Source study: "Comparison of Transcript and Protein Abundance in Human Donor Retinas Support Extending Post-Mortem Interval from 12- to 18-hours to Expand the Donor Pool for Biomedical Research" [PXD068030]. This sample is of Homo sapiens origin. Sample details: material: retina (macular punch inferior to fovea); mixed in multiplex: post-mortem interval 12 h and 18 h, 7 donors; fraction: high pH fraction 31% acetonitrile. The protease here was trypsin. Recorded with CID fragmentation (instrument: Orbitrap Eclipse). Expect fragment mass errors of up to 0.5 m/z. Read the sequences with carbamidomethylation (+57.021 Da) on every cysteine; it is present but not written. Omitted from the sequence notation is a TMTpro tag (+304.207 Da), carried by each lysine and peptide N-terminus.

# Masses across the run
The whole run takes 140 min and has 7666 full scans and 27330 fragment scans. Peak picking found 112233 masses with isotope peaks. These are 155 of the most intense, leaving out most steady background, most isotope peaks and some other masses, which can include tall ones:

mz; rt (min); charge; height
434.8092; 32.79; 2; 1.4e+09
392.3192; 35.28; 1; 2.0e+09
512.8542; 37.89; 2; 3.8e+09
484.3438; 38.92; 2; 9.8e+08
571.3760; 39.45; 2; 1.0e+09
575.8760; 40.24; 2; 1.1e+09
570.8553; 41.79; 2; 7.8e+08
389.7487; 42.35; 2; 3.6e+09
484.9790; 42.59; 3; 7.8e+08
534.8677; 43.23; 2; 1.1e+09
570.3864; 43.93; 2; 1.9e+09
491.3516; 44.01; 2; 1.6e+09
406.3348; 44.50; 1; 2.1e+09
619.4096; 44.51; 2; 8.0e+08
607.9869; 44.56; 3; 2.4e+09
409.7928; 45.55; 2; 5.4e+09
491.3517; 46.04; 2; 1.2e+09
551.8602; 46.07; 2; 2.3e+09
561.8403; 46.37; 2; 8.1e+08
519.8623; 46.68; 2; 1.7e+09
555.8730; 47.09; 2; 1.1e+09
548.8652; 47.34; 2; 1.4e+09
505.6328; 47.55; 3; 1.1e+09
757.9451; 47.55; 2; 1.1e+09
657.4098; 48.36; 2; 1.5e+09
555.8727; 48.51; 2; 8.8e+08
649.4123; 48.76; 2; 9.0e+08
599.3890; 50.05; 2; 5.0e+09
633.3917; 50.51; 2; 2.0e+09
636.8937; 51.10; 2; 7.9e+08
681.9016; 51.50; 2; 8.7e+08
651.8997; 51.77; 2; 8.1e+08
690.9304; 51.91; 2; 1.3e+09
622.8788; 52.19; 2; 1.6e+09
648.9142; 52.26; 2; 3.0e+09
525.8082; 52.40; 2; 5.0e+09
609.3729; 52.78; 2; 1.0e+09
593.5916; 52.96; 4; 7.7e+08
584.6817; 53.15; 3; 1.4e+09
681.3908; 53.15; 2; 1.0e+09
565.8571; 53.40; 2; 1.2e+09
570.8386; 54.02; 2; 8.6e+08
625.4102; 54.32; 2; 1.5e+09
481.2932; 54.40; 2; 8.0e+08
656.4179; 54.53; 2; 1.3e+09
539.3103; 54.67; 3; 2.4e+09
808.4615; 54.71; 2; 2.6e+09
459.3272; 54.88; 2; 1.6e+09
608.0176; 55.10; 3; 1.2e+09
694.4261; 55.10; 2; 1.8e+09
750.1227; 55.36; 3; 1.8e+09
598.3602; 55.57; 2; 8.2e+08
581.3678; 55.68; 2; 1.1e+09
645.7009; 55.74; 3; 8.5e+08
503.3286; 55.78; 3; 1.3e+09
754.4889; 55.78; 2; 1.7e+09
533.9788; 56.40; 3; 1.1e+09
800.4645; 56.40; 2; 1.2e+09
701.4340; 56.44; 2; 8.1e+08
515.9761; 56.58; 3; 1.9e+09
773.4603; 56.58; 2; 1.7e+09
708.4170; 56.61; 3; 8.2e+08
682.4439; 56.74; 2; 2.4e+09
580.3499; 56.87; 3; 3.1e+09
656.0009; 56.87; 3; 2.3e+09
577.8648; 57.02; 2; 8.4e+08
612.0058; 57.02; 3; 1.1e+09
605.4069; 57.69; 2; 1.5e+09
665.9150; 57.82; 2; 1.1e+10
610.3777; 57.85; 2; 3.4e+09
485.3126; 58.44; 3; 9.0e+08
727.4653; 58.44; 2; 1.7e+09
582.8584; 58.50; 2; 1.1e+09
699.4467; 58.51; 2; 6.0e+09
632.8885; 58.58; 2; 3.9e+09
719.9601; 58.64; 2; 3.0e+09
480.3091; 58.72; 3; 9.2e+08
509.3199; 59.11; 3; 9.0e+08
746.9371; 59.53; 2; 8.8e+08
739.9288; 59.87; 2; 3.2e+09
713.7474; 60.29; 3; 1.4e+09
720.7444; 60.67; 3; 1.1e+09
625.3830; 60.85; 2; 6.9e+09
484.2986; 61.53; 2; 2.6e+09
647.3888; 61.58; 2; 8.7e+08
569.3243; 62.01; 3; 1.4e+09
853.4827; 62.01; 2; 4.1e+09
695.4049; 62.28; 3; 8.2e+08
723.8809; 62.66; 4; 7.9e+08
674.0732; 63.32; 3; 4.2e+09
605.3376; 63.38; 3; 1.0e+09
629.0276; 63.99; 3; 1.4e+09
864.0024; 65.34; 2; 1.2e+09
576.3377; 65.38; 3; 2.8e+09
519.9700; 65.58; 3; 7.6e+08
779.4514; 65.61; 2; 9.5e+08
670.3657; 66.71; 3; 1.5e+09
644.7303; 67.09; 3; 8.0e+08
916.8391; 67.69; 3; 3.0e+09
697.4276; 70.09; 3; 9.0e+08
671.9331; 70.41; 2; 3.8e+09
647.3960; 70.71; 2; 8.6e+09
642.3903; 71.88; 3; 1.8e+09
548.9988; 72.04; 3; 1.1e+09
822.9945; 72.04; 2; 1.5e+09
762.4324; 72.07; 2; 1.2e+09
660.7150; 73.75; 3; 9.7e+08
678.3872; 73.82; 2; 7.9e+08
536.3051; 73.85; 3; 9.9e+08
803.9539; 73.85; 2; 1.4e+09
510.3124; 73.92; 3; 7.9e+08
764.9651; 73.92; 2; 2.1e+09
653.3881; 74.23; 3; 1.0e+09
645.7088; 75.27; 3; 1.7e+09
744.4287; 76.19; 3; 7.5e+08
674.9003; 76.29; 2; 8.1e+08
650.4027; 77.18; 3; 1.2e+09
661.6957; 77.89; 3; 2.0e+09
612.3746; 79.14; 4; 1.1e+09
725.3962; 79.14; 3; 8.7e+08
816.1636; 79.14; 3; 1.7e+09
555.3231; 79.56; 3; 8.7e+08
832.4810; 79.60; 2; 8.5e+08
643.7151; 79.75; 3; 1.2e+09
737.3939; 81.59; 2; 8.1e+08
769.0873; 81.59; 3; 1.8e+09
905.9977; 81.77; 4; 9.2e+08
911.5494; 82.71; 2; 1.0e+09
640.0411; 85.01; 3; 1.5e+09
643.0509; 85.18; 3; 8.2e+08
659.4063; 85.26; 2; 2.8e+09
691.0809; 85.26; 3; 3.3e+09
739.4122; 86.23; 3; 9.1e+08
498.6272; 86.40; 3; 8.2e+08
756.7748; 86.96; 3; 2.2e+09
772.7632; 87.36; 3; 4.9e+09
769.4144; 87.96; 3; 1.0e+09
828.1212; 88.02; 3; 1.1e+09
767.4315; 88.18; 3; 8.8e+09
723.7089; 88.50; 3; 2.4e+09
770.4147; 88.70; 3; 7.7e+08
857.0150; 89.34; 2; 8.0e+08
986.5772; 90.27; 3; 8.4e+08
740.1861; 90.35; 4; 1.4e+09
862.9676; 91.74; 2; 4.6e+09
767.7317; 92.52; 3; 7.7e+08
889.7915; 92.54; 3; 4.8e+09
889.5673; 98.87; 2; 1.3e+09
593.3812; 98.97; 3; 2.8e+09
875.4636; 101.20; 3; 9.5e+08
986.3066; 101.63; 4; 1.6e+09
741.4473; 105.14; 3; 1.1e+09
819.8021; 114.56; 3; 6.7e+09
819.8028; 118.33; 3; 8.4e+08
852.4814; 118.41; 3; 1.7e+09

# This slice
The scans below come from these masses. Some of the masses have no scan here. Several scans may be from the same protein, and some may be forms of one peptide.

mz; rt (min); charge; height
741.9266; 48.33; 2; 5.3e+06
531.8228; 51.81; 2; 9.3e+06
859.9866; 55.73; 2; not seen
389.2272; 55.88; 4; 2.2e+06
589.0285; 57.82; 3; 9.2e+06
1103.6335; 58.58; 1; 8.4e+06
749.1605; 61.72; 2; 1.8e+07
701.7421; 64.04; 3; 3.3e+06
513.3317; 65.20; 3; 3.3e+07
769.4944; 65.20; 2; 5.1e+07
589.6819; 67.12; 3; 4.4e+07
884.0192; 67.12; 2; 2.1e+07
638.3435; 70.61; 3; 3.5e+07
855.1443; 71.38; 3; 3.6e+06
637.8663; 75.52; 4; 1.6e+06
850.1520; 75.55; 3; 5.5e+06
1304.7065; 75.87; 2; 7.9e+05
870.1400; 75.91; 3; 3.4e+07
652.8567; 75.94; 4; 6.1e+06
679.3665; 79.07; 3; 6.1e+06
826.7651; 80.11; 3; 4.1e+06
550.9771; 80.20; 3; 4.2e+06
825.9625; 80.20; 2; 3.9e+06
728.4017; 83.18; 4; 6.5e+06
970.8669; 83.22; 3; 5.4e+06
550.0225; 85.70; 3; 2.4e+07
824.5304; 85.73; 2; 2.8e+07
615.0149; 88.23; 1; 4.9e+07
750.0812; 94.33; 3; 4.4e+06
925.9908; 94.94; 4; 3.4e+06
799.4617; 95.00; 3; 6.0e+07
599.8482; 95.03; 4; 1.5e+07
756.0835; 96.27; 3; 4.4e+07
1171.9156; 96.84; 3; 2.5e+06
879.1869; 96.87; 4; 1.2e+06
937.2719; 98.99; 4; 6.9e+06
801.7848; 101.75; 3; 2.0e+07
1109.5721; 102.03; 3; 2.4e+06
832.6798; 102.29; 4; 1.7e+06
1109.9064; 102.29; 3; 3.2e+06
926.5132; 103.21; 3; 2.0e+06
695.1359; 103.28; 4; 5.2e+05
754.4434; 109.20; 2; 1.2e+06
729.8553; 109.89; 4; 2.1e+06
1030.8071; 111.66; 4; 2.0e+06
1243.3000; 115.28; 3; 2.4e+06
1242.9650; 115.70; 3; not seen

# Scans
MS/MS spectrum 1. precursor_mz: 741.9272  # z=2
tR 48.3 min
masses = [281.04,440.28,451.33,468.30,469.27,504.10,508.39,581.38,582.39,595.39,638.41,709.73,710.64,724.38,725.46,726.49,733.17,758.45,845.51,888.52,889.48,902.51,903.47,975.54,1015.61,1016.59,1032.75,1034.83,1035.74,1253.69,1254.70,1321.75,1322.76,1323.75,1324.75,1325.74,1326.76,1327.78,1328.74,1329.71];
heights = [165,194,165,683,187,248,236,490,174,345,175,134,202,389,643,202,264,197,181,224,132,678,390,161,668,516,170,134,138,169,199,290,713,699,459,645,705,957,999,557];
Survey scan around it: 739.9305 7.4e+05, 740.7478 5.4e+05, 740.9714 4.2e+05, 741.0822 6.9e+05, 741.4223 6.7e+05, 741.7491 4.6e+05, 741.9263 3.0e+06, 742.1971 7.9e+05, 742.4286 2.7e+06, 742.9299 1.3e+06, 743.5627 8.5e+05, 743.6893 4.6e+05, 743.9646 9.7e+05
Best match: YLGSYSGK
Est. probability: 99%
Not ruled out: -
From: Immunoglobulin superfamily member 8 (IGSF8, Q969P0)
Annotation: y1 at 451.33; y2 at 508.39; y3 at 595.39; y4 at 758.45; y5 at 845.51; y6 at 902.51; y7 at 1015.61; b1 at 468.30; b2 at 581.38; b3 at 638.41; b4 at 725.46; b5 at 888.52; b6 at 975.54; a1 at 440.28; parent-H2O(2+) at 733.17; b1 iso1 at 469.27; b2 iso1 at 582.39; b4 iso1 at 726.49; b5 iso1 at 889.48; y6 iso1 at 903.47; y7 iso1 at 1016.59

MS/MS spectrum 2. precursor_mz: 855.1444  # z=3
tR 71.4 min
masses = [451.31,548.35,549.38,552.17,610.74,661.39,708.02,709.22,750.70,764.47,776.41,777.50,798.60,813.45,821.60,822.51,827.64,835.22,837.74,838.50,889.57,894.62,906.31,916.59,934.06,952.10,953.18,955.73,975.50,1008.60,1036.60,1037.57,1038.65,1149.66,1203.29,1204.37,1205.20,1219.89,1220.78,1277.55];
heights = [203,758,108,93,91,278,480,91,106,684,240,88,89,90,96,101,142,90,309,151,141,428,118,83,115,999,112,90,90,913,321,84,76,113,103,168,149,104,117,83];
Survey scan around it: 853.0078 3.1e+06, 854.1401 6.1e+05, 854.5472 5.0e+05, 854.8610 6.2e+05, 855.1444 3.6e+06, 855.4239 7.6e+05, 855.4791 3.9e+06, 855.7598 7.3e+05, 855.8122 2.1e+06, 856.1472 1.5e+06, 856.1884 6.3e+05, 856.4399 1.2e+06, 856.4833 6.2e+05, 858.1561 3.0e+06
Best match: SCPVVQSSQHLFLDLPK
Est. probability: 99%
Not ruled out: -
From: Methionine--tRNA ligase, cytoplasmic (MARS1, P56192)
Annotation: y1 at 451.31; y2 at 548.35; y3 at 661.39; y4 at 776.41; y5 at 889.57; y6 at 1036.60; y7 at 1149.66; b2 at 552.17; b6 at 975.50; b9 at 1277.55; b11(2+) at 764.47; b12(2+) at 837.74; b13(2+) at 894.62; b14(2+) at 952.10; b15(2+) at 1008.60; y9(2+) or b10(2+) at 708.02; y2 iso1 at 549.38; y4 iso1 at 777.50; y6 iso1 at 1037.57

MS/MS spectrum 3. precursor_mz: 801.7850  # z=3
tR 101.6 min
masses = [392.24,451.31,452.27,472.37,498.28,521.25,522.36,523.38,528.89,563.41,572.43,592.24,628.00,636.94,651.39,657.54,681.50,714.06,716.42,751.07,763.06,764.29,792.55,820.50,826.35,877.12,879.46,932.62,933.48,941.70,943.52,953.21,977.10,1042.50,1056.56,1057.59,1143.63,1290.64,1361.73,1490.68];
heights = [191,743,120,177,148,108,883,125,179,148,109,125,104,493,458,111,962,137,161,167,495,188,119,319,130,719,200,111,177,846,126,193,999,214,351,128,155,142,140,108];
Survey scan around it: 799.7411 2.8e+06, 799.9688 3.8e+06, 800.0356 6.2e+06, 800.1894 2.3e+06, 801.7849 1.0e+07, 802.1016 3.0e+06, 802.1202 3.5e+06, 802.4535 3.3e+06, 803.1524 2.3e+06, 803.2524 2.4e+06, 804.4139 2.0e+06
Best match: SPAGVNLLSFAYDLEAK
Est. probability: 99%
Not ruled out: -
From: Prominin-1 (PROM1, O43490)
Annotation: y1 at 451.31; y2 at 522.36; y3 at 651.39; y5 at 879.46; y6 at 1042.50; b1 at 392.24; b5 at 716.42; b7 at 943.52; b7(2+) at 472.37; b8 at 1056.56; b8(2+) at 528.89; b9 at 1143.63; b9(2+) at 572.43; b10 at 1290.64; b11 at 1361.73; b11(2+) at 681.50; b12(2+) at 763.06; b13(2+) at 820.50; b14(2+) at 877.12; b15(2+) at 941.70; b16(2+) at 977.10; b9-H2O(2+) at 563.41; b10-H2O(2+) at 636.94; b15-H2O(2+) at 932.62; y1 iso1 at 452.27; y2 iso1 at 523.38; b8 iso1 at 1057.59

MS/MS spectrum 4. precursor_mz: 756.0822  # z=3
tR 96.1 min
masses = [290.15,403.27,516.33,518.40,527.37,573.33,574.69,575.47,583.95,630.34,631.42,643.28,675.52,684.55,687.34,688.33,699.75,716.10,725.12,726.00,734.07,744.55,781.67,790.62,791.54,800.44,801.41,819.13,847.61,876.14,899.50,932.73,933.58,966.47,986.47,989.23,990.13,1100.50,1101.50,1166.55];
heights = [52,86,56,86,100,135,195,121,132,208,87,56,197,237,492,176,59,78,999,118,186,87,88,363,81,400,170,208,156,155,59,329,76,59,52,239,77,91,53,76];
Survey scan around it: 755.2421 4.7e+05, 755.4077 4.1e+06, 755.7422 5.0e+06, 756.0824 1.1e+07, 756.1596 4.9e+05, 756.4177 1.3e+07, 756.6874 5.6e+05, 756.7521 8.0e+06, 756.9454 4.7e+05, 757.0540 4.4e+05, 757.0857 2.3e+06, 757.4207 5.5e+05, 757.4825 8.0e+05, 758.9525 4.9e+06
Best match: AFTDLNSINSVLGGGILDR
Est. probability: 99%
Not ruled out: -
From: Prominin-1 (PROM1, O43490)
Annotation: y2 at 290.15; y3 at 403.27; y4 at 516.33; y5 at 573.33; y6 at 630.34; y7 at 687.34; y8 at 800.44; y9 at 899.50; y10 at 986.47; y11 at 1100.50; b6 at 966.47; b7(2+) at 527.37; b8 at 1166.55; b8(2+) at 583.95; b10(2+) at 684.55; b11(2+) at 734.07; b12(2+) at 790.62; b13(2+) at 819.13; b14(2+) at 847.61; b15(2+) at 876.14; b16(2+) at 932.73; b17(2+) at 989.23; b10-H2O(2+) at 675.52; b11-H2O(2+) at 725.12; b12-H2O(2+) at 781.67; y6 iso1 at 631.42; y7 iso1 at 688.33; y8 iso1 at 801.41; y11 iso1 at 1101.50

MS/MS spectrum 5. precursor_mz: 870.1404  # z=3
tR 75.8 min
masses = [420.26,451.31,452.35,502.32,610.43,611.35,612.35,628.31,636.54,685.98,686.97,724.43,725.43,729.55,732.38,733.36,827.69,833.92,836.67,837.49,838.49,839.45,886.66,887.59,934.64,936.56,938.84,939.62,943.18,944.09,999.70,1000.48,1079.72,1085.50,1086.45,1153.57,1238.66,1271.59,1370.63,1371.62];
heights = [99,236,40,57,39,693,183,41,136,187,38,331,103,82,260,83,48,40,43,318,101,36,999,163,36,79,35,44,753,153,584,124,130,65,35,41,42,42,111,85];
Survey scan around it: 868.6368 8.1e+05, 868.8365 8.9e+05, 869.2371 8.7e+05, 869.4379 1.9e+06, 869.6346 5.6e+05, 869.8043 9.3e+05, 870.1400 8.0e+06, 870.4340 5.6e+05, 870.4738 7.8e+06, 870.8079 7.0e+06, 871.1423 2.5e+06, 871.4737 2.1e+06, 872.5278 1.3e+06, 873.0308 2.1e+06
Best match: DPSQPQQWVSSQVLLCK
Est. probability: 99%
Not ruled out: -
From: Transmembrane protein 201 (TMEM201, Q5SNT2)
Annotation: y1 at 451.31; y2 at 611.35; y3 at 724.43; y4 at 837.49; y5 at 936.56; y8 at 1238.66; b1 at 420.26; b4 at 732.38; b7 at 1085.50; b8 at 1271.59; b8(2+) at 636.54; b9 at 1370.63; b9(2+) at 685.98; b10(2+) at 729.55; b13(2+) at 886.66; b14(2+) at 943.18; b15(2+) at 999.70; b16(2+) at 1079.72; y1 iso1 at 452.35; y2 iso1 at 612.35; y3 iso1 at 725.43; b4 iso1 at 733.36; y4 iso1 at 838.49; b7 iso1 at 1086.45; b9 iso1 at 1371.62

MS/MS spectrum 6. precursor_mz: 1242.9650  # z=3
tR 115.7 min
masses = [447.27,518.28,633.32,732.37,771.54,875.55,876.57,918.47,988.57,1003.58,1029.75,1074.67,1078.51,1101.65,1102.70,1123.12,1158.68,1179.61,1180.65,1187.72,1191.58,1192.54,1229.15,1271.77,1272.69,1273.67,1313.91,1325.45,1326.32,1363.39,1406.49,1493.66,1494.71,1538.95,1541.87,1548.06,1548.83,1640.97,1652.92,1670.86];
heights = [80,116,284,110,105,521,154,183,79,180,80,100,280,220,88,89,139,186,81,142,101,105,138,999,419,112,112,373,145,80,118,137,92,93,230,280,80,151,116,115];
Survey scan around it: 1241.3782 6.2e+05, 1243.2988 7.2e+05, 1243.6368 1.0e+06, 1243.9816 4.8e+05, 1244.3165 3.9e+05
Best match: ILVQDDLGLPNGLTFDAFSSQLCWVDAGTNR
Est. probability: 99%
Not ruled out: -
From: Nidogen-1 (NID1, P14543)
Annotation: y4 at 447.27; y5 at 518.28; y6 at 633.32; y7 at 732.37; y8 at 918.47; y9 at 1078.51; y10 at 1191.58; y13 at 1493.66; y20(2+) at 1123.12; y24(2+) at 1313.91; b6 at 988.57; b7 at 1101.65; b8 at 1158.68; b9 at 1271.77; b13 at 1652.92; b22(2+) at 1325.45; b25(2+) at 1548.06; b27(2+) at 1640.97; b25-H2O(2+) at 1538.95; b7 iso1 at 1102.70; b9 iso1 at 1272.69; y13 iso1 at 1494.71

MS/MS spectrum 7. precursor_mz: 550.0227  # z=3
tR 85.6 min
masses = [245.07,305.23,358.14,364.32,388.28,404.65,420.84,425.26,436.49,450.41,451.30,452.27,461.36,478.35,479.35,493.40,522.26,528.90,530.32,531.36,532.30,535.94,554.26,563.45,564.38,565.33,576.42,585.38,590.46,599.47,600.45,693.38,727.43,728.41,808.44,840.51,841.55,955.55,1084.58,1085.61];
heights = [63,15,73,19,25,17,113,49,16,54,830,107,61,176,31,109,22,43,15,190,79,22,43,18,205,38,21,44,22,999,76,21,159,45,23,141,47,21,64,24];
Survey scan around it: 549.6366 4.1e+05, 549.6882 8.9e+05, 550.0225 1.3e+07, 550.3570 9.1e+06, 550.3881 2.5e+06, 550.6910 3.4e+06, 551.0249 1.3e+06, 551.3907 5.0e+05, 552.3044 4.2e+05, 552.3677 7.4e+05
Best match: IIPVLDEIK
Est. probability: 99%
Not ruled out: -
From: Prominin-1 (PROM1, O43490)
Annotation: y1 at 451.30; y2 at 564.38; y3 at 693.38; y4 at 808.44; y5(2+) at 461.36; b2 at 531.36; b4 at 727.43; b5 at 840.51; b5(2+) at 420.84; b6 at 955.55; b6(2+) at 478.35; b7 at 1084.58; b8(2+) at 599.47; b8-H2O(2+) at 590.46; y1 iso1 at 452.27; b2 iso1 at 532.30; y2 iso1 at 565.33; b4 iso1 at 728.41; b5 iso1 at 841.55; b7 iso1 at 1085.61

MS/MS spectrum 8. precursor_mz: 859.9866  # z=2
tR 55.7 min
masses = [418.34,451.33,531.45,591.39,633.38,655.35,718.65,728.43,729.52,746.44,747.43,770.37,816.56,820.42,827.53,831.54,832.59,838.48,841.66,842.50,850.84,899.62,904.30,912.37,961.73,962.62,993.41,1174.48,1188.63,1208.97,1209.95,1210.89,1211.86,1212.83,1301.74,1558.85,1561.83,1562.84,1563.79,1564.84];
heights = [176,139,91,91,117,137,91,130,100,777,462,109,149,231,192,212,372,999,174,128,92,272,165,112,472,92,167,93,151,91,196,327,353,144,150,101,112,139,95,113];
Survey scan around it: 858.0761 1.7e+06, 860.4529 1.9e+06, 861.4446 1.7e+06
Best match: LICEPYTSK
Est. probability: 90%
Not ruled out: -
From: Prominin-1 (PROM1, O43490)
Annotation: y1 at 451.33; y5 at 899.62; y7 at 1188.63; y8 at 1301.74; b1 at 418.34; b2 at 531.45; b4 at 820.42; parent-H2O(2+) at 850.84

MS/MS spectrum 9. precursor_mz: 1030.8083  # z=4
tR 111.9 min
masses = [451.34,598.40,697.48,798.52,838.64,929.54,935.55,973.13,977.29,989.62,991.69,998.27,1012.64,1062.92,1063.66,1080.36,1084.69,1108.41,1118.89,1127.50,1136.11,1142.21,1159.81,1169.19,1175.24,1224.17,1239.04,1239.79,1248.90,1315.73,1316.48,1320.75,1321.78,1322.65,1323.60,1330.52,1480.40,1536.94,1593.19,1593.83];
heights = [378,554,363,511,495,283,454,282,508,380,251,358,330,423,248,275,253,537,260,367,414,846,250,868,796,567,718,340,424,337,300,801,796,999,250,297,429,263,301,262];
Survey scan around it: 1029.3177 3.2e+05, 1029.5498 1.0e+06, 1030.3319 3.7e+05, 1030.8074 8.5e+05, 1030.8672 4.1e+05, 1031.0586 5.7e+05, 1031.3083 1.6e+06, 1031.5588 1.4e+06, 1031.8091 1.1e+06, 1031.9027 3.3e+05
Best match: TPAGNFVTLEEGKGDLEEYGQDLLHTVFK
Est. probability: 99%
Not ruled out: -
From: Nicotinamide phosphoribosyltransferase (NAMPT, P43490)
Annotation: y1 at 451.34; y2 at 598.40; y3 at 697.48; y4 at 798.52; y5 at 935.55; y16(2+) at 1084.69; y19(3+) at 929.54; y28(3+) at 1239.04; b7 at 991.69; b13(2+) at 977.29; b15(2+) at 1062.92; b18(2+) at 1248.90; b19(2+) at 1330.52; b22(2+) at 1480.40; b23(2+) at 1536.94; b24(2+) at 1593.19; b25(3+) at 1108.41; b26(3+) at 1142.21; b28(3+) at 1224.17; b27(3+) or b17-H2O(2+) at 1175.24

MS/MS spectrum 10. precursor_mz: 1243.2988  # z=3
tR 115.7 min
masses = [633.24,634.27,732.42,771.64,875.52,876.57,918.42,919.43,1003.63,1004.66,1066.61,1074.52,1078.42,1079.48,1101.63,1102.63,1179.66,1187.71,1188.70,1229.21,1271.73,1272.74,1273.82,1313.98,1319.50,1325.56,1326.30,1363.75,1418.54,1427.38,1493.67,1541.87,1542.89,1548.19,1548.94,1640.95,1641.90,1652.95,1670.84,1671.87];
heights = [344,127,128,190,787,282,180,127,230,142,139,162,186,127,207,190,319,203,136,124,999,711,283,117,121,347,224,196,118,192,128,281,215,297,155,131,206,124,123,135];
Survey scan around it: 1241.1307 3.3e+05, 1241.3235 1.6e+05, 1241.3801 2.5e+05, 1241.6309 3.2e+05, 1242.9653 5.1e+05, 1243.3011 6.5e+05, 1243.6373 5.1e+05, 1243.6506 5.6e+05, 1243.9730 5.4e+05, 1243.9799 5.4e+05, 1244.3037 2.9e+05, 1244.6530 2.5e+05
Best match: ILVQDDLGLPNGLTFDAFSSQLCWVDAGTNR at M+1
Est. probability: 80%
Not ruled out: ILVQDDLGLPN[+0.9840]GLTFDAFSSQLCWVDAGTNR [5%]
From: Nidogen-1 (NID1, P14543)
Annotation under the best match: y6 at 633.24; y7 at 732.42; y8 at 918.42; y9 at 1078.42; y11 at 1319.50; y13 at 1493.67; y21(2+) at 1179.66; y24(2+) at 1313.98; b7 at 1101.63; b9 at 1271.73; b13 at 1652.95; b22(2+) at 1325.56; b25(2+) at 1548.19; b27(2+) at 1640.95; y6 iso1 at 634.27; y8 iso1 at 919.43; y9 iso1 at 1079.48; b9 iso1 at 1272.74

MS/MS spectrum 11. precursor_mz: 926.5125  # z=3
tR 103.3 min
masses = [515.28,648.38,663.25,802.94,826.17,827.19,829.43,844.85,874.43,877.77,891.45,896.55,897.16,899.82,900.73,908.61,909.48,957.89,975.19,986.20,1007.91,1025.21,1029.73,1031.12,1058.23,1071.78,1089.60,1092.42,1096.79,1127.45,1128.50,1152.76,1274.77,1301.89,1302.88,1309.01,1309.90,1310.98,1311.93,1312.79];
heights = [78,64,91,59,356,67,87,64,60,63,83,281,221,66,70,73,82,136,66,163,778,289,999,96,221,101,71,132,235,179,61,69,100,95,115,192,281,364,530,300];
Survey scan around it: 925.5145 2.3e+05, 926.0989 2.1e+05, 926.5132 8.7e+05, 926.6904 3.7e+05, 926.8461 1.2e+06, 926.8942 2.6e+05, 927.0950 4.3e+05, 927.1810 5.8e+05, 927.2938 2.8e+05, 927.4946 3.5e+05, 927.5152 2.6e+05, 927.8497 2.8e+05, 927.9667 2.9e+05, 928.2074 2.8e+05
Best match: NEDTTFDKEFLLELLVSR
Est. probability: 90%
Not ruled out: -
From: RNA helicase aquarius (AQR, O60306)
Annotation: y7 at 829.43; y9 at 1089.60; y11(2+) at 826.17; y14(2+) at 1007.91; y15(2+) at 1058.23; b3 at 663.25; b7 at 1127.45; b9(2+) at 844.85; b11(2+) at 975.19; b14(2+) at 1152.76; y12-H2O(2+) at 874.43; b10-H2O(2+) at 909.48; b7 iso1 at 1128.50

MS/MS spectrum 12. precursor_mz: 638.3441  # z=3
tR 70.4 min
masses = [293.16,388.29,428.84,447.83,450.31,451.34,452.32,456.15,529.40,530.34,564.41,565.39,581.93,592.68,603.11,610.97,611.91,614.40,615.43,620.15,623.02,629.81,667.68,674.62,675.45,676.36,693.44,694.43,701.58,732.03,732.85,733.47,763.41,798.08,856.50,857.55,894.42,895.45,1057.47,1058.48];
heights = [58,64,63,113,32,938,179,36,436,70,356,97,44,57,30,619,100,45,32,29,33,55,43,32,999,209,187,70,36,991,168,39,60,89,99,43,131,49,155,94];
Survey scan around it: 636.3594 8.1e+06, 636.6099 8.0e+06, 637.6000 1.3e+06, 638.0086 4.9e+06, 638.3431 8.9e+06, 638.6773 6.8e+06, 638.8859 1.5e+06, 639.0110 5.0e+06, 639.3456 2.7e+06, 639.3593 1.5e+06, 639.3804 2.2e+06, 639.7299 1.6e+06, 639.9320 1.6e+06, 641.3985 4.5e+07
Best match: CGIQMYYELK
Est. probability: 99%
Not ruled out: -
From: Rod cGMP-specific 3',5'-cyclic phosphodiesterase subunit alpha (PDE6A, P16499)
Annotation: y1 at 451.34; y2 at 564.41; y3 at 693.44; y4 at 856.50; y4(2+) at 428.84; b4 at 763.41; b5 at 894.42; b5(2+) at 447.83; b6 at 1057.47; b6(2+) at 529.40; b7(2+) at 610.97; b8(2+) at 675.45; b9(2+) at 732.03; y1 iso1 at 452.32; y2 iso1 at 565.39; y3 iso1 at 694.43; y4 iso1 at 857.55; b5 iso1 at 895.45; b6 iso1 at 1058.48

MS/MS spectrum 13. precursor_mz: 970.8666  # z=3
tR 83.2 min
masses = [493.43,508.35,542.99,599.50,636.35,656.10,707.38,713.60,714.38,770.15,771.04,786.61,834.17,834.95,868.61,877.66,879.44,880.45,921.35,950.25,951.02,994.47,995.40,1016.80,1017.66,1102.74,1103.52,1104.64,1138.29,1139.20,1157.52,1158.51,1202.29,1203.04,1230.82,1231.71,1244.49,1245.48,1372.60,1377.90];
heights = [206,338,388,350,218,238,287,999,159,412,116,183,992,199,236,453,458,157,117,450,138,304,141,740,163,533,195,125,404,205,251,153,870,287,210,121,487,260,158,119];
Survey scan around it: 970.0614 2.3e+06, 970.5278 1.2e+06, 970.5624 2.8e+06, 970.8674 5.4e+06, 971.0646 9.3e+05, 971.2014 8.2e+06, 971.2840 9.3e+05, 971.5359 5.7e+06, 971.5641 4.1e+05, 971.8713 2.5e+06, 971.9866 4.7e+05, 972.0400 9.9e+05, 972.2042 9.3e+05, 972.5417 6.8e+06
Best match: IYPHGLVLLDLQSYDGDAQGK
Est. probability: 99%
Not ruled out: -
From: Spermine synthase (SMS, P52788)
Annotation: y2 at 508.35; y3 at 636.35; y4 at 707.38; y6 at 879.44; y7 at 994.47; y8 at 1157.52; y9 at 1244.49; y10 at 1372.60; b6(2+) at 493.43; b7(2+) at 542.99; b8(2+) at 599.50; b9(2+) at 656.10; b10(2+) at 713.60; b11(2+) at 770.15; b12(2+) at 834.17; b13(2+) at 877.66; b15(2+) at 1016.80; b17(2+) at 1102.74; b18(2+) at 1138.29; b19(2+) at 1202.29; b20(2+) at 1230.82; b13-H2O(2+) at 868.61; y6 iso1 at 880.45; y7 iso1 at 995.40; y8 iso1 at 1158.51; y9 iso1 at 1245.48

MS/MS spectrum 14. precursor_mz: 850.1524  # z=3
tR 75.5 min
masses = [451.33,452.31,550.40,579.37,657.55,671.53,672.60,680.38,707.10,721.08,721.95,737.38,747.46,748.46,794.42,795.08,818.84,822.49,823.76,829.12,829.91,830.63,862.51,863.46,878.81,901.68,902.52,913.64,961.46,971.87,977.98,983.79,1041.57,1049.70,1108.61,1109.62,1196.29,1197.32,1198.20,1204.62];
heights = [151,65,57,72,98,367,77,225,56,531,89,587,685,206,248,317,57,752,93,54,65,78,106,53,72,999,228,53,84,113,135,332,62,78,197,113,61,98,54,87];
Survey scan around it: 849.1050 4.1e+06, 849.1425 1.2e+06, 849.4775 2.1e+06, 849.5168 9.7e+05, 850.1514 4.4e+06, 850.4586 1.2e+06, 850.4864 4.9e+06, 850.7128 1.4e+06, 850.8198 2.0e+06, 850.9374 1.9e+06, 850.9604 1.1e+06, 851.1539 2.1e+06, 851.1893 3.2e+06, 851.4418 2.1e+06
Best match: ELPLGVQYHVFVDPAGAK
Est. probability: 99%
Not ruled out: -
From: Fucose-1-phosphate guanylyltransferase (FPGT, O14772) (or a close relative)
Annotation: y1 at 451.33; y3 at 579.37; y5 at 747.46; y6 at 862.51; y7 at 961.46; y8 at 1108.61; b6 at 913.64; b7 at 1041.57; b8 at 1204.62; b9(2+) at 671.53; b10(2+) at 721.08; b11(2+) at 794.42; b13(2+) at 901.68; y5 iso1 at 748.46; y6 iso1 at 863.46; y8 iso1 at 1109.62

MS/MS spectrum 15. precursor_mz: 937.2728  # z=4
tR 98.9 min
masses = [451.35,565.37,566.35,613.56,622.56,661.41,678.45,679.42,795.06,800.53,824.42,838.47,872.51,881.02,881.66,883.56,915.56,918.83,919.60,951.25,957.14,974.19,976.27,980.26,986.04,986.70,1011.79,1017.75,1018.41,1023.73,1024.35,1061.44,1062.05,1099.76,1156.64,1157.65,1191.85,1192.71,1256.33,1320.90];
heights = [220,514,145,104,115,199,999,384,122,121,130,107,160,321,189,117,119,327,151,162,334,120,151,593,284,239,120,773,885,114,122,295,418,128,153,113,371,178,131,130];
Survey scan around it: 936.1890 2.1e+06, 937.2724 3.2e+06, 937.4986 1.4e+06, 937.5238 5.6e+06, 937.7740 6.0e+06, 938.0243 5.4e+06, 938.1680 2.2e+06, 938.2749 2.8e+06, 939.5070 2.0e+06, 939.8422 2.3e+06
Best match: GLVLLDLQSYDGDAQGKEEIDSILNK
Est. probability: 90%
Not ruled out: -
From: Spermine synthase (SMS, P52788)
Annotation: y1 at 451.35; y2 at 565.37; y3 at 678.45; b5 at 800.53; b6 at 915.56; b8 at 1156.64; b9(2+) at 622.56; b17(2+) at 1191.85; b18(2+) at 1256.33; b19(2+) at 1320.90; y3-NH3 at 661.41; b13-H2O(2+) at 838.47; y2 iso1 at 566.35; y3 iso1 at 679.42; b8 iso1 at 1157.65

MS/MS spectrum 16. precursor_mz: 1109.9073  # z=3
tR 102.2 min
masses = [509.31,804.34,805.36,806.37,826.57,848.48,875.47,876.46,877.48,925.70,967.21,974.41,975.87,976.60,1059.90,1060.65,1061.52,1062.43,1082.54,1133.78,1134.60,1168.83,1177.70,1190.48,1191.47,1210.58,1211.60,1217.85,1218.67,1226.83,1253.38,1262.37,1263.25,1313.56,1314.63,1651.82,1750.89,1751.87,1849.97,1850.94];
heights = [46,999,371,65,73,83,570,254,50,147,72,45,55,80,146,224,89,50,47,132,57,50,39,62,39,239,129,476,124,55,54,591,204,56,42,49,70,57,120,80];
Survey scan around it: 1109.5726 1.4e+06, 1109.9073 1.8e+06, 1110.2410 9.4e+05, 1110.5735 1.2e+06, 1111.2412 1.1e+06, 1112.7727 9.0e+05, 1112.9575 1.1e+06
Best match: GFPEISFQPSSAVVVTWESVAPYQGPSR at M+1
Est. probability: 90%
Not ruled out: -
From: Nidogen-1 (NID1, P14543)
Annotation: y7 at 804.34; y8 at 875.47; y9 at 974.41; y10 at 1061.52; y11 at 1190.48; b2 at 509.31; b5 at 848.48; b7 at 1082.54; b8 at 1210.58; b13 at 1651.82; b13(2+) at 826.57; b14 at 1750.89; b15 at 1849.97; b15(2+) at 925.70; b16(2+) at 975.87; b18(2+) at 1133.78; b20(2+) at 1226.83; b21(2+) at 1262.37; b17-H2O(2+) at 1059.90; b20-H2O(2+) at 1217.85; y7 iso1 at 805.36; y8 iso1 at 876.46; y10 iso1 at 1062.43; y11 iso1 at 1191.47; b8 iso1 at 1211.60; b14 iso1 at 1751.87; b15 iso1 at 1850.94

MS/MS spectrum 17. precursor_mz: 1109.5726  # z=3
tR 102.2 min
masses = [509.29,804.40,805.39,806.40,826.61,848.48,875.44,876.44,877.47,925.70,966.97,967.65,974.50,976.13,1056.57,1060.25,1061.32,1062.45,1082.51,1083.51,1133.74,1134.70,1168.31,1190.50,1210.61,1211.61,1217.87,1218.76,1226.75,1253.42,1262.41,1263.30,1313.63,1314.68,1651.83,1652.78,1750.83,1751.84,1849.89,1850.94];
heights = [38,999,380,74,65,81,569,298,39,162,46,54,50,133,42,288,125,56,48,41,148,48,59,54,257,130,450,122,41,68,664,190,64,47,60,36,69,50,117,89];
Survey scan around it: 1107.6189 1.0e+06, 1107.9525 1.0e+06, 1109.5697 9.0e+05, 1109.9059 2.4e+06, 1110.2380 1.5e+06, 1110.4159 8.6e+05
Best match: GFPEISFQPSSAVVVTWESVAPYQGPSR
Est. probability: 90%
Not ruled out: -
From: Nidogen-1 (NID1, P14543)
Annotation: y7 at 804.40; y8 at 875.44; y9 at 974.50; y11 at 1190.50; b2 at 509.29; b5 at 848.48; b7 at 1082.51; b8 at 1210.61; b13 at 1651.83; b14 at 1750.83; b15 at 1849.89; b15(2+) at 925.70; b16(2+) at 976.13; b18(2+) at 1133.74; b20(2+) at 1226.75; b21(2+) at 1262.41; b17-H2O(2+) at 1060.25; b19-H2O(2+) at 1168.31; b20-H2O(2+) at 1217.87; y7 iso1 at 805.39; y8 iso1 at 876.44; b7 iso1 at 1083.51; b8 iso1 at 1211.61; b13 iso1 at 1652.78; b14 iso1 at 1751.84; b15 iso1 at 1850.94

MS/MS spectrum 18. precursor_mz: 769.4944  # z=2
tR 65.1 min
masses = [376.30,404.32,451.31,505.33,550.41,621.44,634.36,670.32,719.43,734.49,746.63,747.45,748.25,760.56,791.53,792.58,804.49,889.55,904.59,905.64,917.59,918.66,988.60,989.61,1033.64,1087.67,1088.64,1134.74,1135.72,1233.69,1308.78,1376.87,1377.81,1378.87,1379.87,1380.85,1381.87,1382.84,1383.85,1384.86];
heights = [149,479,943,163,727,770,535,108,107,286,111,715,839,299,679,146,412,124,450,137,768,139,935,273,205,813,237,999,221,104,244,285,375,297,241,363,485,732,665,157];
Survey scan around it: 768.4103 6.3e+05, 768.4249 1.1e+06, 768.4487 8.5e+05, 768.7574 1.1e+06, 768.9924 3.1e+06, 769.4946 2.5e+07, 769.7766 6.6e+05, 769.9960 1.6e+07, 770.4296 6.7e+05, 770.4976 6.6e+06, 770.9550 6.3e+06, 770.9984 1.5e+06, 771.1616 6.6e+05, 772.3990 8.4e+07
Best match: VTELGLAVK
Est. probability: 99%
Not ruled out: -
From: Rootletin (CROCC, Q5TZA2)
Annotation: y1 at 451.31; y2 at 550.41; y3 at 621.44; y4 at 734.49; y5 at 791.53; y6 at 904.59; y7 at 1033.64; y8 at 1134.74; b1 at 404.32; b2 at 505.33; b3 at 634.36; b4 at 747.45; b5 at 804.49; b6 at 917.59; b7 at 988.60; b8 at 1087.67; a1 at 376.30; a4 at 719.43; a6 at 889.55; parent-H2O(2+) at 760.56; y5 iso1 at 792.58; y6 iso1 at 905.64; b6 iso1 at 918.66; b7 iso1 at 989.61; b8 iso1 at 1088.64; y8 iso1 at 1135.72

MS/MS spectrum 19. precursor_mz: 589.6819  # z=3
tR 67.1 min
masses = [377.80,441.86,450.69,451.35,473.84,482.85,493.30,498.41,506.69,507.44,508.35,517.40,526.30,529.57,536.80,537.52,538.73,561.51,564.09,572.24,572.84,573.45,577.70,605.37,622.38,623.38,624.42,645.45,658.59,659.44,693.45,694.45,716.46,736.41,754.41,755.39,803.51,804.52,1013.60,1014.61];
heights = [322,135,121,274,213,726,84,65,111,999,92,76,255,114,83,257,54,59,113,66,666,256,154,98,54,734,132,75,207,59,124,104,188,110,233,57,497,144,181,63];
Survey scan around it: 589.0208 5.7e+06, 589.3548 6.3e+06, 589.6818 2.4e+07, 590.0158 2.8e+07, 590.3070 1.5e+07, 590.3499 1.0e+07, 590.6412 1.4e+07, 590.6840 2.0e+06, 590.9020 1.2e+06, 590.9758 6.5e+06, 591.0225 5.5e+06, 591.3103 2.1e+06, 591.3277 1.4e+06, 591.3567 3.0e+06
Best match: NILASPIMN[+0.9840]GK
Est. probability: 98%
Not ruled out: -
From: Rod cGMP-specific 3',5'-cyclic phosphodiesterase subunit alpha (PDE6A, P16499)
Annotation: y1 at 451.35; y2 at 508.35; y3 at 623.38; y4 at 754.41; y4(2+) at 377.80; y6(2+) at 482.85; y7(2+) at 526.30; b3 at 645.45; b4 at 716.46; b5 at 803.51; b6(2+) at 450.69; b7 at 1013.60; b7(2+) at 507.44; b8(2+) at 572.84; y3-H2O at 605.37; y4-H2O at 736.41; y7-H2O(2+) at 517.40; b6-H2O(2+) at 441.86; b7-H2O(2+) at 498.41; y3 iso1 at 624.42; y4 iso1 at 755.39; b5 iso1 at 804.52; b7 iso1 at 1014.61

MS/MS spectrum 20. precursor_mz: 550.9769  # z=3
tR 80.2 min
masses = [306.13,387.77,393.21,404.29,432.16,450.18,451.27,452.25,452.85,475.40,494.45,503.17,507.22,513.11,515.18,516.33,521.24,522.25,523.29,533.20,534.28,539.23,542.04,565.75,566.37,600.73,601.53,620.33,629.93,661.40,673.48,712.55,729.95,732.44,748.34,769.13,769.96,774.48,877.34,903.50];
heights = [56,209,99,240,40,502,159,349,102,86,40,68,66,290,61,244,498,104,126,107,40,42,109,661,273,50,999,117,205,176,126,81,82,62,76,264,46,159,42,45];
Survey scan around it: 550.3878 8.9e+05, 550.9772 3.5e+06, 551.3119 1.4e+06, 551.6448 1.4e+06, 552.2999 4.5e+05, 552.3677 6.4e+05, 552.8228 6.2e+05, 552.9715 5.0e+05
Best match: ATALLEQVAGSMR
Est. probability: 99%
Not ruled out: -
From: Nesprin-3 (SYNE3, Q6ZMZ3)
Annotation: y2 at 306.13; y3 at 393.21; y4 at 450.18; y5 at 521.24; y6 at 620.33; y7 at 748.34; y8 at 877.34; b4 at 661.40; b5 at 774.48; b5(2+) at 387.77; b6 at 903.50; b6(2+) at 452.25; b7(2+) at 516.33; b8(2+) at 565.75; b9(2+) at 601.53; b11(2+) at 673.48; y4-H2O at 432.16; y5-H2O at 503.17; b7-H2O(2+) at 507.22; b12-H2O(2+) at 729.95; y4 iso1 at 451.27; y5 iso1 at 522.25

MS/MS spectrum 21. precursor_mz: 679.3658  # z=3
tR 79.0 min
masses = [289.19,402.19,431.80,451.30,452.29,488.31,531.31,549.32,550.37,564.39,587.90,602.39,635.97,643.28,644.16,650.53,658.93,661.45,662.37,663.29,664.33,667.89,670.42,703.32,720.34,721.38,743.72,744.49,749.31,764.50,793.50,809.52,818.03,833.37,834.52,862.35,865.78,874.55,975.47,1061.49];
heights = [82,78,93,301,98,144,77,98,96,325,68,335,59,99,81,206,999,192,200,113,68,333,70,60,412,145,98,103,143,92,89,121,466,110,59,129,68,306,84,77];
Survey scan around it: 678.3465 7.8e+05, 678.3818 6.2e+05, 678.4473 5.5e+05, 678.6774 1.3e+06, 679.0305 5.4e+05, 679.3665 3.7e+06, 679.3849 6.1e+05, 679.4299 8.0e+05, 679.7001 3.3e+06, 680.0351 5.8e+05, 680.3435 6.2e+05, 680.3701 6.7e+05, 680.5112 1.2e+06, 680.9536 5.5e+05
Best match: NNSELLNNLGNFINR
Est. probability: 99%
Not ruled out: -
From: Methionine--tRNA ligase, cytoplasmic (MARS1, P56192)
Annotation: y2 at 289.19; y3 at 402.19; y4 at 549.32; y5 at 663.29; y6 at 720.34; y7 at 833.37; y9 at 1061.49; y10(2+) at 587.90; y14(2+) at 809.52; b4 at 749.31; b5 at 862.35; b5(2+) at 431.80; b6 at 975.47; b6(2+) at 488.31; b8(2+) at 602.39; b9(2+) at 658.93; b11(2+) at 744.49; b12(2+) at 818.03; b13(2+) at 874.55; y6-NH3 at 703.32; y6 iso1 at 721.38; y7 iso1 at 834.52

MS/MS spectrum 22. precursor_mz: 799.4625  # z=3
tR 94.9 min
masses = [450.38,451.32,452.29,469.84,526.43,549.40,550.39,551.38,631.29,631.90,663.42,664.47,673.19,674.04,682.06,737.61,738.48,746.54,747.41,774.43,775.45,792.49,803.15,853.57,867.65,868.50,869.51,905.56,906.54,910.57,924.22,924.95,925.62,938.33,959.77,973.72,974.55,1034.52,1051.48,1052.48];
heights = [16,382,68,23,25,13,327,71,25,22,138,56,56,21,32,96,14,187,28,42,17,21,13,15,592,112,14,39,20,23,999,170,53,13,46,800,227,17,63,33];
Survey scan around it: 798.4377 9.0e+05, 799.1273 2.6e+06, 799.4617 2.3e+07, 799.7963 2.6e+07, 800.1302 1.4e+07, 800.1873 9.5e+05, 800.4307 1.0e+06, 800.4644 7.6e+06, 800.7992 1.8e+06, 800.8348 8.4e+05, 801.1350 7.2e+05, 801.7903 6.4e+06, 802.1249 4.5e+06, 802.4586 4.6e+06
Best match: FHFSDLPLTELELVK
Est. probability: 99%
Not ruled out: -
From: Rod cGMP-specific 3',5'-cyclic phosphodiesterase subunit alpha (PDE6A, P16499)
Annotation: y1 at 451.32; y2 at 550.39; y3 at 663.42; y4 at 792.49; y5 at 905.56; b1 at 452.29; b5(2+) at 469.84; b6 at 1051.48; b6(2+) at 526.43; b8(2+) at 631.29; b9(2+) at 682.06; b10(2+) at 746.54; b12(2+) at 867.65; b13(2+) at 924.22; b14(2+) at 973.72; y4-H2O at 774.43; b10-H2O(2+) at 737.61; y2 iso1 at 551.38; y4-H2O iso1 at 775.45; y5 iso1 at 906.54; b6 iso1 at 1052.48

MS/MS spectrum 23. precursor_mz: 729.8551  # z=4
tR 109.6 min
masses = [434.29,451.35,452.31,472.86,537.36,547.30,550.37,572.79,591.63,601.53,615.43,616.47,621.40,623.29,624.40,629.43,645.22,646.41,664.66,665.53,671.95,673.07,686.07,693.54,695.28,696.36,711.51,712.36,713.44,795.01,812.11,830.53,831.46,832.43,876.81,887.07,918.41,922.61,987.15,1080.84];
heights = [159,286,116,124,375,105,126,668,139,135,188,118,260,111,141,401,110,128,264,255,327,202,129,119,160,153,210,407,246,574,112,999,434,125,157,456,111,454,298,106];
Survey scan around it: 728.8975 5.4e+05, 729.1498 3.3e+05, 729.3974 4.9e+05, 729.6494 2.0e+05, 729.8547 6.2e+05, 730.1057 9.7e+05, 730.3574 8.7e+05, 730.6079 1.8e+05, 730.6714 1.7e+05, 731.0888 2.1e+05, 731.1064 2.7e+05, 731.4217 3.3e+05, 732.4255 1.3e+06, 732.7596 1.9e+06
Best match: YFTDLEALAM[+15.9949]VTAAFCHDIDHR
Est. probability: 90%
Not ruled out: -
From: Rod cGMP-specific 3',5'-cyclic phosphodiesterase subunit alpha (PDE6A, P16499)
Annotation: y8(2+) at 550.37; y10(2+) at 621.40; y11(2+) at 671.95; y13(2+) at 795.01; y14(2+) at 830.53; y15(2+) at 887.07; y16(2+) at 922.61; y17(2+) at 987.15; b2 at 615.43

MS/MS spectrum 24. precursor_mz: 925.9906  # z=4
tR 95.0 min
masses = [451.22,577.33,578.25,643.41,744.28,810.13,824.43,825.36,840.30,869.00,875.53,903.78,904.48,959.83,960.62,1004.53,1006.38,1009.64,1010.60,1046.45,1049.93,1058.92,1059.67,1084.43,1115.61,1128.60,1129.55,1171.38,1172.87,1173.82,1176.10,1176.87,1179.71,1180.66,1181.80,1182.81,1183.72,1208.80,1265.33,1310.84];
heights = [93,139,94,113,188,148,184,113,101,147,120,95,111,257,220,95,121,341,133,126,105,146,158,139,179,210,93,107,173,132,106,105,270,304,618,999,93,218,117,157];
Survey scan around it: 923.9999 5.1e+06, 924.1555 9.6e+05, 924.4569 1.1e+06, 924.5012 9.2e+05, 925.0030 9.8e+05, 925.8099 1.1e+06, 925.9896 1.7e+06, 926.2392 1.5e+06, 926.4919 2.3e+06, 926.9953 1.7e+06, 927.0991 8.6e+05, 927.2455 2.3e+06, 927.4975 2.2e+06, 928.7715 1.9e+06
Best match: no confident match

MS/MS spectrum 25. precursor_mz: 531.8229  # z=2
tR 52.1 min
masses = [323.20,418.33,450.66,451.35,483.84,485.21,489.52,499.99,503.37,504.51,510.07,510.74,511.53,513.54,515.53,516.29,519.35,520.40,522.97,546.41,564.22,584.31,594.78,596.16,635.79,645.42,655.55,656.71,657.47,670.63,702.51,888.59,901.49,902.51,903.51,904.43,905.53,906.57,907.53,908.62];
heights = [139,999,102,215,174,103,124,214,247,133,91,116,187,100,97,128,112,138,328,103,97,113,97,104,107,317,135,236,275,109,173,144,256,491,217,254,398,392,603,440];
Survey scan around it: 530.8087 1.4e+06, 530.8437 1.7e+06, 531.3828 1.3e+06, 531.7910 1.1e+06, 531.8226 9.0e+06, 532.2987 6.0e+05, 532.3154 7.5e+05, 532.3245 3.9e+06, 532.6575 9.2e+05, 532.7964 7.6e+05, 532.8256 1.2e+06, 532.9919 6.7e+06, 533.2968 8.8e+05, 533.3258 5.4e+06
Best match: LAGGVWR
Est. probability: 50%
Not ruled out: LAGVGWR [10%]; other [40%]
Annotation under the best match: y6 at 645.42; y6(2+) at 323.20; b1 at 418.33; b2 at 489.52; b3 at 546.41; b5 at 702.51; b6 at 888.59; parent-H2O(2+) at 522.97

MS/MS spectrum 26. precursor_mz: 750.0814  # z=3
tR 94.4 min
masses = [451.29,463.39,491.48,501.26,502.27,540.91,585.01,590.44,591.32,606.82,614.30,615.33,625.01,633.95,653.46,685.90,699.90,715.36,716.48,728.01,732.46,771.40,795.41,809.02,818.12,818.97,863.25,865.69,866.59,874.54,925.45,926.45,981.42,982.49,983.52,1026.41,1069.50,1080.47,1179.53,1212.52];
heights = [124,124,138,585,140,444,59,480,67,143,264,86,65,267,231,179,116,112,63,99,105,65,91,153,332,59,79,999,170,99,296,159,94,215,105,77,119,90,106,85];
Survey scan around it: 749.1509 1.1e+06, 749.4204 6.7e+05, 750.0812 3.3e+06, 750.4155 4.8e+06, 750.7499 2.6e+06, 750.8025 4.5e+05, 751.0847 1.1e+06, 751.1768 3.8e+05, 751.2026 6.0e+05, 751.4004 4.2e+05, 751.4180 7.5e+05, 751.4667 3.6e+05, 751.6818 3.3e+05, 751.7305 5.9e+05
Best match: FEDVWVVSGPLTLPQTR
Est. probability: 99%
Not ruled out: -
From: Nuclease EXOG, mitochondrial (EXOG, Q9Y2C4)
Annotation: y4 at 501.26; y5 at 614.30; y6 at 715.36; y8 at 925.45; y8(2+) at 463.39; y9 at 982.49; y10 at 1069.50; y11(2+) at 585.01; b4 at 795.41; b5 at 981.42; b6 at 1080.47; b6(2+) at 540.91; b7 at 1179.53; b7(2+) at 590.44; b8(2+) at 633.95; b12(2+) at 818.12; b13(2+) at 874.54; b8-H2O(2+) at 625.01; b9-H2O(2+) at 653.46; b12-H2O(2+) at 809.02; b13-H2O(2+) at 865.69; y4 iso1 at 502.27; y5 iso1 at 615.33; y6 iso1 at 716.48; y8 iso1 at 926.45; y9 iso1 at 983.52

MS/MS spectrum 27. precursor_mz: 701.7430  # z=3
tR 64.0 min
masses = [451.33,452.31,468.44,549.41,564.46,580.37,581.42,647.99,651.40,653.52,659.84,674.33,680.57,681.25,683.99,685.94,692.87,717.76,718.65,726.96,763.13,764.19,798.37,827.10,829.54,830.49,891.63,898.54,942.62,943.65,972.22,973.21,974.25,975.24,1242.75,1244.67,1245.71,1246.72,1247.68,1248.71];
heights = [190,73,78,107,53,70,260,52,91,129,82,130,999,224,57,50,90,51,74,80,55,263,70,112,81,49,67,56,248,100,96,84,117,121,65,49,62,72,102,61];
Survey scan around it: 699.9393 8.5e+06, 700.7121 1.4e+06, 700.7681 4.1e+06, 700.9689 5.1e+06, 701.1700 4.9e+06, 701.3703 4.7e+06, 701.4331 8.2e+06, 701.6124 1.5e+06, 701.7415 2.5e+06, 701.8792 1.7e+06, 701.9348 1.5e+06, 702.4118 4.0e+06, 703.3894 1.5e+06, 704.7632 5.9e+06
Best match: QLLGLLPEHM[+15.9949]AEK
Est. probability: 99%
Not ruled out: -
From: Transmembrane protein 201 (TMEM201, Q5SNT2)
Annotation: y1 at 451.33; y2 at 580.37; y3 at 651.40; y4 at 798.37; y5(2+) at 468.44; y7(2+) at 581.42; b5 at 829.54; b6 at 942.62; b9(2+) at 653.52; b10(2+) at 726.96; b12(2+) or y12-H2O(2+) at 827.10; y1 iso1 at 452.31; b5 iso1 at 830.49; b6 iso1 at 943.65

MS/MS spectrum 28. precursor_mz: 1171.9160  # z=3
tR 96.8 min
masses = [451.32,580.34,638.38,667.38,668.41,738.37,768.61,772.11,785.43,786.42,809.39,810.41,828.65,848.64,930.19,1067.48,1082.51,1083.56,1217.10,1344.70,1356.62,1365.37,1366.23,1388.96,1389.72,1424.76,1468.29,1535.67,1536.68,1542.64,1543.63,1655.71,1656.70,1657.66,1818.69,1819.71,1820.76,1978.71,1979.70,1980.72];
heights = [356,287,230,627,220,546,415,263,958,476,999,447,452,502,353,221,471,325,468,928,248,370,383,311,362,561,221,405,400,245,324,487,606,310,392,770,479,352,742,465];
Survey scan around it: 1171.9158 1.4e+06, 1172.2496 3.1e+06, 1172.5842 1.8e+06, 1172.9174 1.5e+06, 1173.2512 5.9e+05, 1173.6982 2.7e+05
Best match: LGYFPGQCEWIYCPGDAISSVAASEK
Est. probability: 99%
Not ruled out: -
From: Peptidylprolyl isomerase domain and WD repeat-containing protein 1 (PPWD1, Q96BP3)
Annotation: y1 at 451.32; y2 at 580.34; y3 at 667.38; y4 at 738.37; y5 at 809.39; y8 at 1082.51; y13 at 1535.67; y13(2+) at 768.61; y14(2+) at 848.64; y15(2+) at 930.19; y22(2+) at 1365.37; b3 at 638.38; b4 at 785.43; b7 at 1067.48; b9 at 1356.62; b10 at 1542.64; b10(2+) at 772.11; b11 at 1655.71; b12 at 1818.69; b13 at 1978.71; b22(2+) at 1388.96; y3 iso1 at 668.41; b4 iso1 at 786.42; y5 iso1 at 810.41; y8 iso1 at 1083.56; y13 iso1 at 1536.68; b11 iso1 at 1656.70

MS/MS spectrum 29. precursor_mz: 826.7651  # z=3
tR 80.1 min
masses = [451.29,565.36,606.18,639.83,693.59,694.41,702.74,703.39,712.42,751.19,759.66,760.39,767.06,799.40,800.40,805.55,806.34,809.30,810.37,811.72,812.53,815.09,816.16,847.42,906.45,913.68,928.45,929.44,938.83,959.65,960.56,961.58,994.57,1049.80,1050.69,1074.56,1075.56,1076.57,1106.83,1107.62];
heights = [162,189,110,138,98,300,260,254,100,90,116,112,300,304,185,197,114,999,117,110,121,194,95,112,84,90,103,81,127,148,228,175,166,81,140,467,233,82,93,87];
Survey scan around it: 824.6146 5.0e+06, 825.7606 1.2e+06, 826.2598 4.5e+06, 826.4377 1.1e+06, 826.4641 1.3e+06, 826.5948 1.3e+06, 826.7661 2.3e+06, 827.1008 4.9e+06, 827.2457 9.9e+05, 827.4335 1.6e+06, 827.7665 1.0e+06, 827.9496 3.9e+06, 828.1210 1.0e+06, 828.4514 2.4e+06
Best match: LGWSVLNPDTYESM[+15.9949]NK
Est. probability: 99%
Not ruled out: -
From: Rod cGMP-specific 3',5'-cyclic phosphodiesterase subunit alpha (PDE6A, P16499)
Annotation: y1 at 451.29; y2 at 565.36; y3 at 712.42; y4 at 799.40; y5 at 928.45; y9(2+) at 702.74; b5 at 847.42; b6 at 960.56; b7 at 1074.56; b11-H2O(2+) at 767.06; b10(2+) or y3-H2O at 694.41; y4 iso1 at 800.40; b6 iso1 at 961.58; b7 iso1 at 1075.56

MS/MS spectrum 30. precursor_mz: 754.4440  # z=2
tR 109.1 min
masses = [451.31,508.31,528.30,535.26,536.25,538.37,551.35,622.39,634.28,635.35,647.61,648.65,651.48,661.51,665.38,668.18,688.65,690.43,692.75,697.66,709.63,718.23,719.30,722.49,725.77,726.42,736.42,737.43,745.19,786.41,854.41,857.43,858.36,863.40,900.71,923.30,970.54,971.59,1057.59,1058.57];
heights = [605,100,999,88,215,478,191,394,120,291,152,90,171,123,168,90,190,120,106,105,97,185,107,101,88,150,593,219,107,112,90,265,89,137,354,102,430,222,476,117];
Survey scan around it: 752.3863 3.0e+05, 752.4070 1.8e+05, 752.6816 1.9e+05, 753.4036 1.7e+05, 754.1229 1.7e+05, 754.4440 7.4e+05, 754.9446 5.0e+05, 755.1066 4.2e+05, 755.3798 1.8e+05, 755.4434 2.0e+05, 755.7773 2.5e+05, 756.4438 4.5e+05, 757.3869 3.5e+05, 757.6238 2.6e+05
Best match: unidentified

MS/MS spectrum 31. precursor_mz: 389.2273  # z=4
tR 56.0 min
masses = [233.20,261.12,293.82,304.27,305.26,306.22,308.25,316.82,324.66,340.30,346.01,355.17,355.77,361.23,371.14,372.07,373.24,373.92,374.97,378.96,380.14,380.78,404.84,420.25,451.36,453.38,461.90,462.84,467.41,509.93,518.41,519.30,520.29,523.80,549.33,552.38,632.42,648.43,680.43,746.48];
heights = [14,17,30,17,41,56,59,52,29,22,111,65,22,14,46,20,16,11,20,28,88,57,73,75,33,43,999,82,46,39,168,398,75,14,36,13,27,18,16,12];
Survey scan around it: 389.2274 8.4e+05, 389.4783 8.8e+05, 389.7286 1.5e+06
Best match: DVINVFHHLR
Est. probability: 98%
Not ruled out: -
From: Cyclin-L1 (CCNL1, Q9UK58)
Annotation: y5(2+) at 355.17; y6(2+) at 404.84; y7(2+) at 461.90; y8(2+) at 518.41; y8(3+) at 346.01; b1 at 420.25; b2 at 519.30; b3 at 632.42; b2 iso1 at 520.29

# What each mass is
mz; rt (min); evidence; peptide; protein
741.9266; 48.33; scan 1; YLGSYSGK; IGSF8
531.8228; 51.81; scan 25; LAGGVWR (only a guess); -
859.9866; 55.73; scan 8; LICEPYTSK; PROM1
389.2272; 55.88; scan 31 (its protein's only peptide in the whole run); DVINVFHHLR; CCNL1 (rests on one peptide)
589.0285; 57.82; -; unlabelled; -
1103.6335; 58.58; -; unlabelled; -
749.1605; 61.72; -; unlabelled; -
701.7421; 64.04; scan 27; QLLGLLPEHM[+15.9949]AEK; TMEM201
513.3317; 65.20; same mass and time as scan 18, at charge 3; VTELGLAVK; CROCC
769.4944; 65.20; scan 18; VTELGLAVK; CROCC
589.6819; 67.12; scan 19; NILASPIMN[+0.9840]GK; PDE6A
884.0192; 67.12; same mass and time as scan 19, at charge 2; NILASPIMN[+0.9840]GK; PDE6A
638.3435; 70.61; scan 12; CGIQMYYELK; PDE6A
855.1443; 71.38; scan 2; SCPVVQSSQHLFLDLPK; MARS1
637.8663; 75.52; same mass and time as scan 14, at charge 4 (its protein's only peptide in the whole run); ELPLGVQYHVFVDPAGAK; FPGT (or a close relative) (rests on one peptide)
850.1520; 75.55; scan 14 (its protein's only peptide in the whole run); ELPLGVQYHVFVDPAGAK; FPGT (or a close relative) (rests on one peptide)
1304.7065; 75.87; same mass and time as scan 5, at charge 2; DPSQPQQWVSSQVLLCK; TMEM201
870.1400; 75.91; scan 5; DPSQPQQWVSSQVLLCK; TMEM201
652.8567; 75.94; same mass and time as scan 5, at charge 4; DPSQPQQWVSSQVLLCK; TMEM201
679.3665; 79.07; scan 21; NNSELLNNLGNFINR; MARS1
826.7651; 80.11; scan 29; LGWSVLNPDTYESM[+15.9949]NK; PDE6A
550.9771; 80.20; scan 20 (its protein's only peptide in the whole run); ATALLEQVAGSMR; SYNE3 (rests on one peptide)
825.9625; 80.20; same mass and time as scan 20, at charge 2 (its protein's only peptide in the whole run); ATALLEQVAGSMR; SYNE3 (rests on one peptide)
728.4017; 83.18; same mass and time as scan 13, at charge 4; IYPHGLVLLDLQSYDGDAQGK; SMS
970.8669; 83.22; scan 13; IYPHGLVLLDLQSYDGDAQGK; SMS
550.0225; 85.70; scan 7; IIPVLDEIK; PROM1
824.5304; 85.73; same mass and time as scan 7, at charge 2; IIPVLDEIK; PROM1
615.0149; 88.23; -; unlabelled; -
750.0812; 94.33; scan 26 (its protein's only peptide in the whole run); FEDVWVVSGPLTLPQTR; EXOG (rests on one peptide)
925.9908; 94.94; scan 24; unlabelled; -
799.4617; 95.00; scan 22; FHFSDLPLTELELVK; PDE6A
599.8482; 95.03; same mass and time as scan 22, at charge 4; FHFSDLPLTELELVK; PDE6A
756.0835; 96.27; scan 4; AFTDLNSINSVLGGGILDR; PROM1
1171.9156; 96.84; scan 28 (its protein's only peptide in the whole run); LGYFPGQCEWIYCPGDAISSVAASEK; PPWD1 (rests on one peptide)
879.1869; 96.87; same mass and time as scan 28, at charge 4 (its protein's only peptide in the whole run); LGYFPGQCEWIYCPGDAISSVAASEK; PPWD1 (rests on one peptide)
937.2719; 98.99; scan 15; GLVLLDLQSYDGDAQGKEEIDSILNK; SMS
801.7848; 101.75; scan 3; SPAGVNLLSFAYDLEAK; PROM1
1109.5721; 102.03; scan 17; GFPEISFQPSSAVVVTWESVAPYQGPSR; NID1
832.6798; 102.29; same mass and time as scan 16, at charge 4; GFPEISFQPSSAVVVTWESVAPYQGPSR at M+1; NID1
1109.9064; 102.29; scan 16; GFPEISFQPSSAVVVTWESVAPYQGPSR at M+1; NID1
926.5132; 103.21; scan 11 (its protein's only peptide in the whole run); NEDTTFDKEFLLELLVSR; AQR (rests on one peptide)
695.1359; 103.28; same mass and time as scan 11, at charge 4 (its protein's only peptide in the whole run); NEDTTFDKEFLLELLVSR; AQR (rests on one peptide)
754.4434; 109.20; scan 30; unlabelled; -
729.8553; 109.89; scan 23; YFTDLEALAM[+15.9949]VTAAFCHDIDHR; PDE6A
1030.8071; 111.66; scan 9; TPAGNFVTLEEGKGDLEEYGQDLLHTVFK; NAMPT
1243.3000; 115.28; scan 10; ILVQDDLGLPNGLTFDAFSSQLCWVDAGTNR at M+1 (uncertain); NID1
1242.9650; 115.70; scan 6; ILVQDDLGLPNGLTFDAFSSQLCWVDAGTNR; NID1

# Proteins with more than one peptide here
- Scans 2 and 21: 2 peptides of Methionine--tRNA ligase, cytoplasmic (MARS1, P56192). These scans cover residues 440-456 and 642-656 of its 900 residues.
- Scans 3, 4, 7 and 8: 4 peptides of Prominin-1 (PROM1, O43490). These scans cover residues 226-244, 249-257, 514-522 and 641-657 of its 865 residues.
- Scans 5 and 27: 2 peptides of Transmembrane protein 201 (TMEM201, Q5SNT2). These scans cover residues 106-122 and 273-285 of its 666 residues.
- Scans 6, 10, 16 and 17: 2 peptides of Nidogen-1 (NID1, P14543). These scans cover residues 141-168 and 1102-1132 of its 1247 residues.
- Scans 12, 19, 22, 23 and 29: 5 peptides of Rod cGMP-specific 3',5'-cyclic phosphodiesterase subunit alpha (PDE6A, P16499). These scans cover residues 176-186, 427-442, 506-530 and 583-604 of its 860 residues.
- Scans 13 and 15: 2 peptides of Spermine synthase (SMS, P52788). These scans cover residues 63-92 of its 366 residues.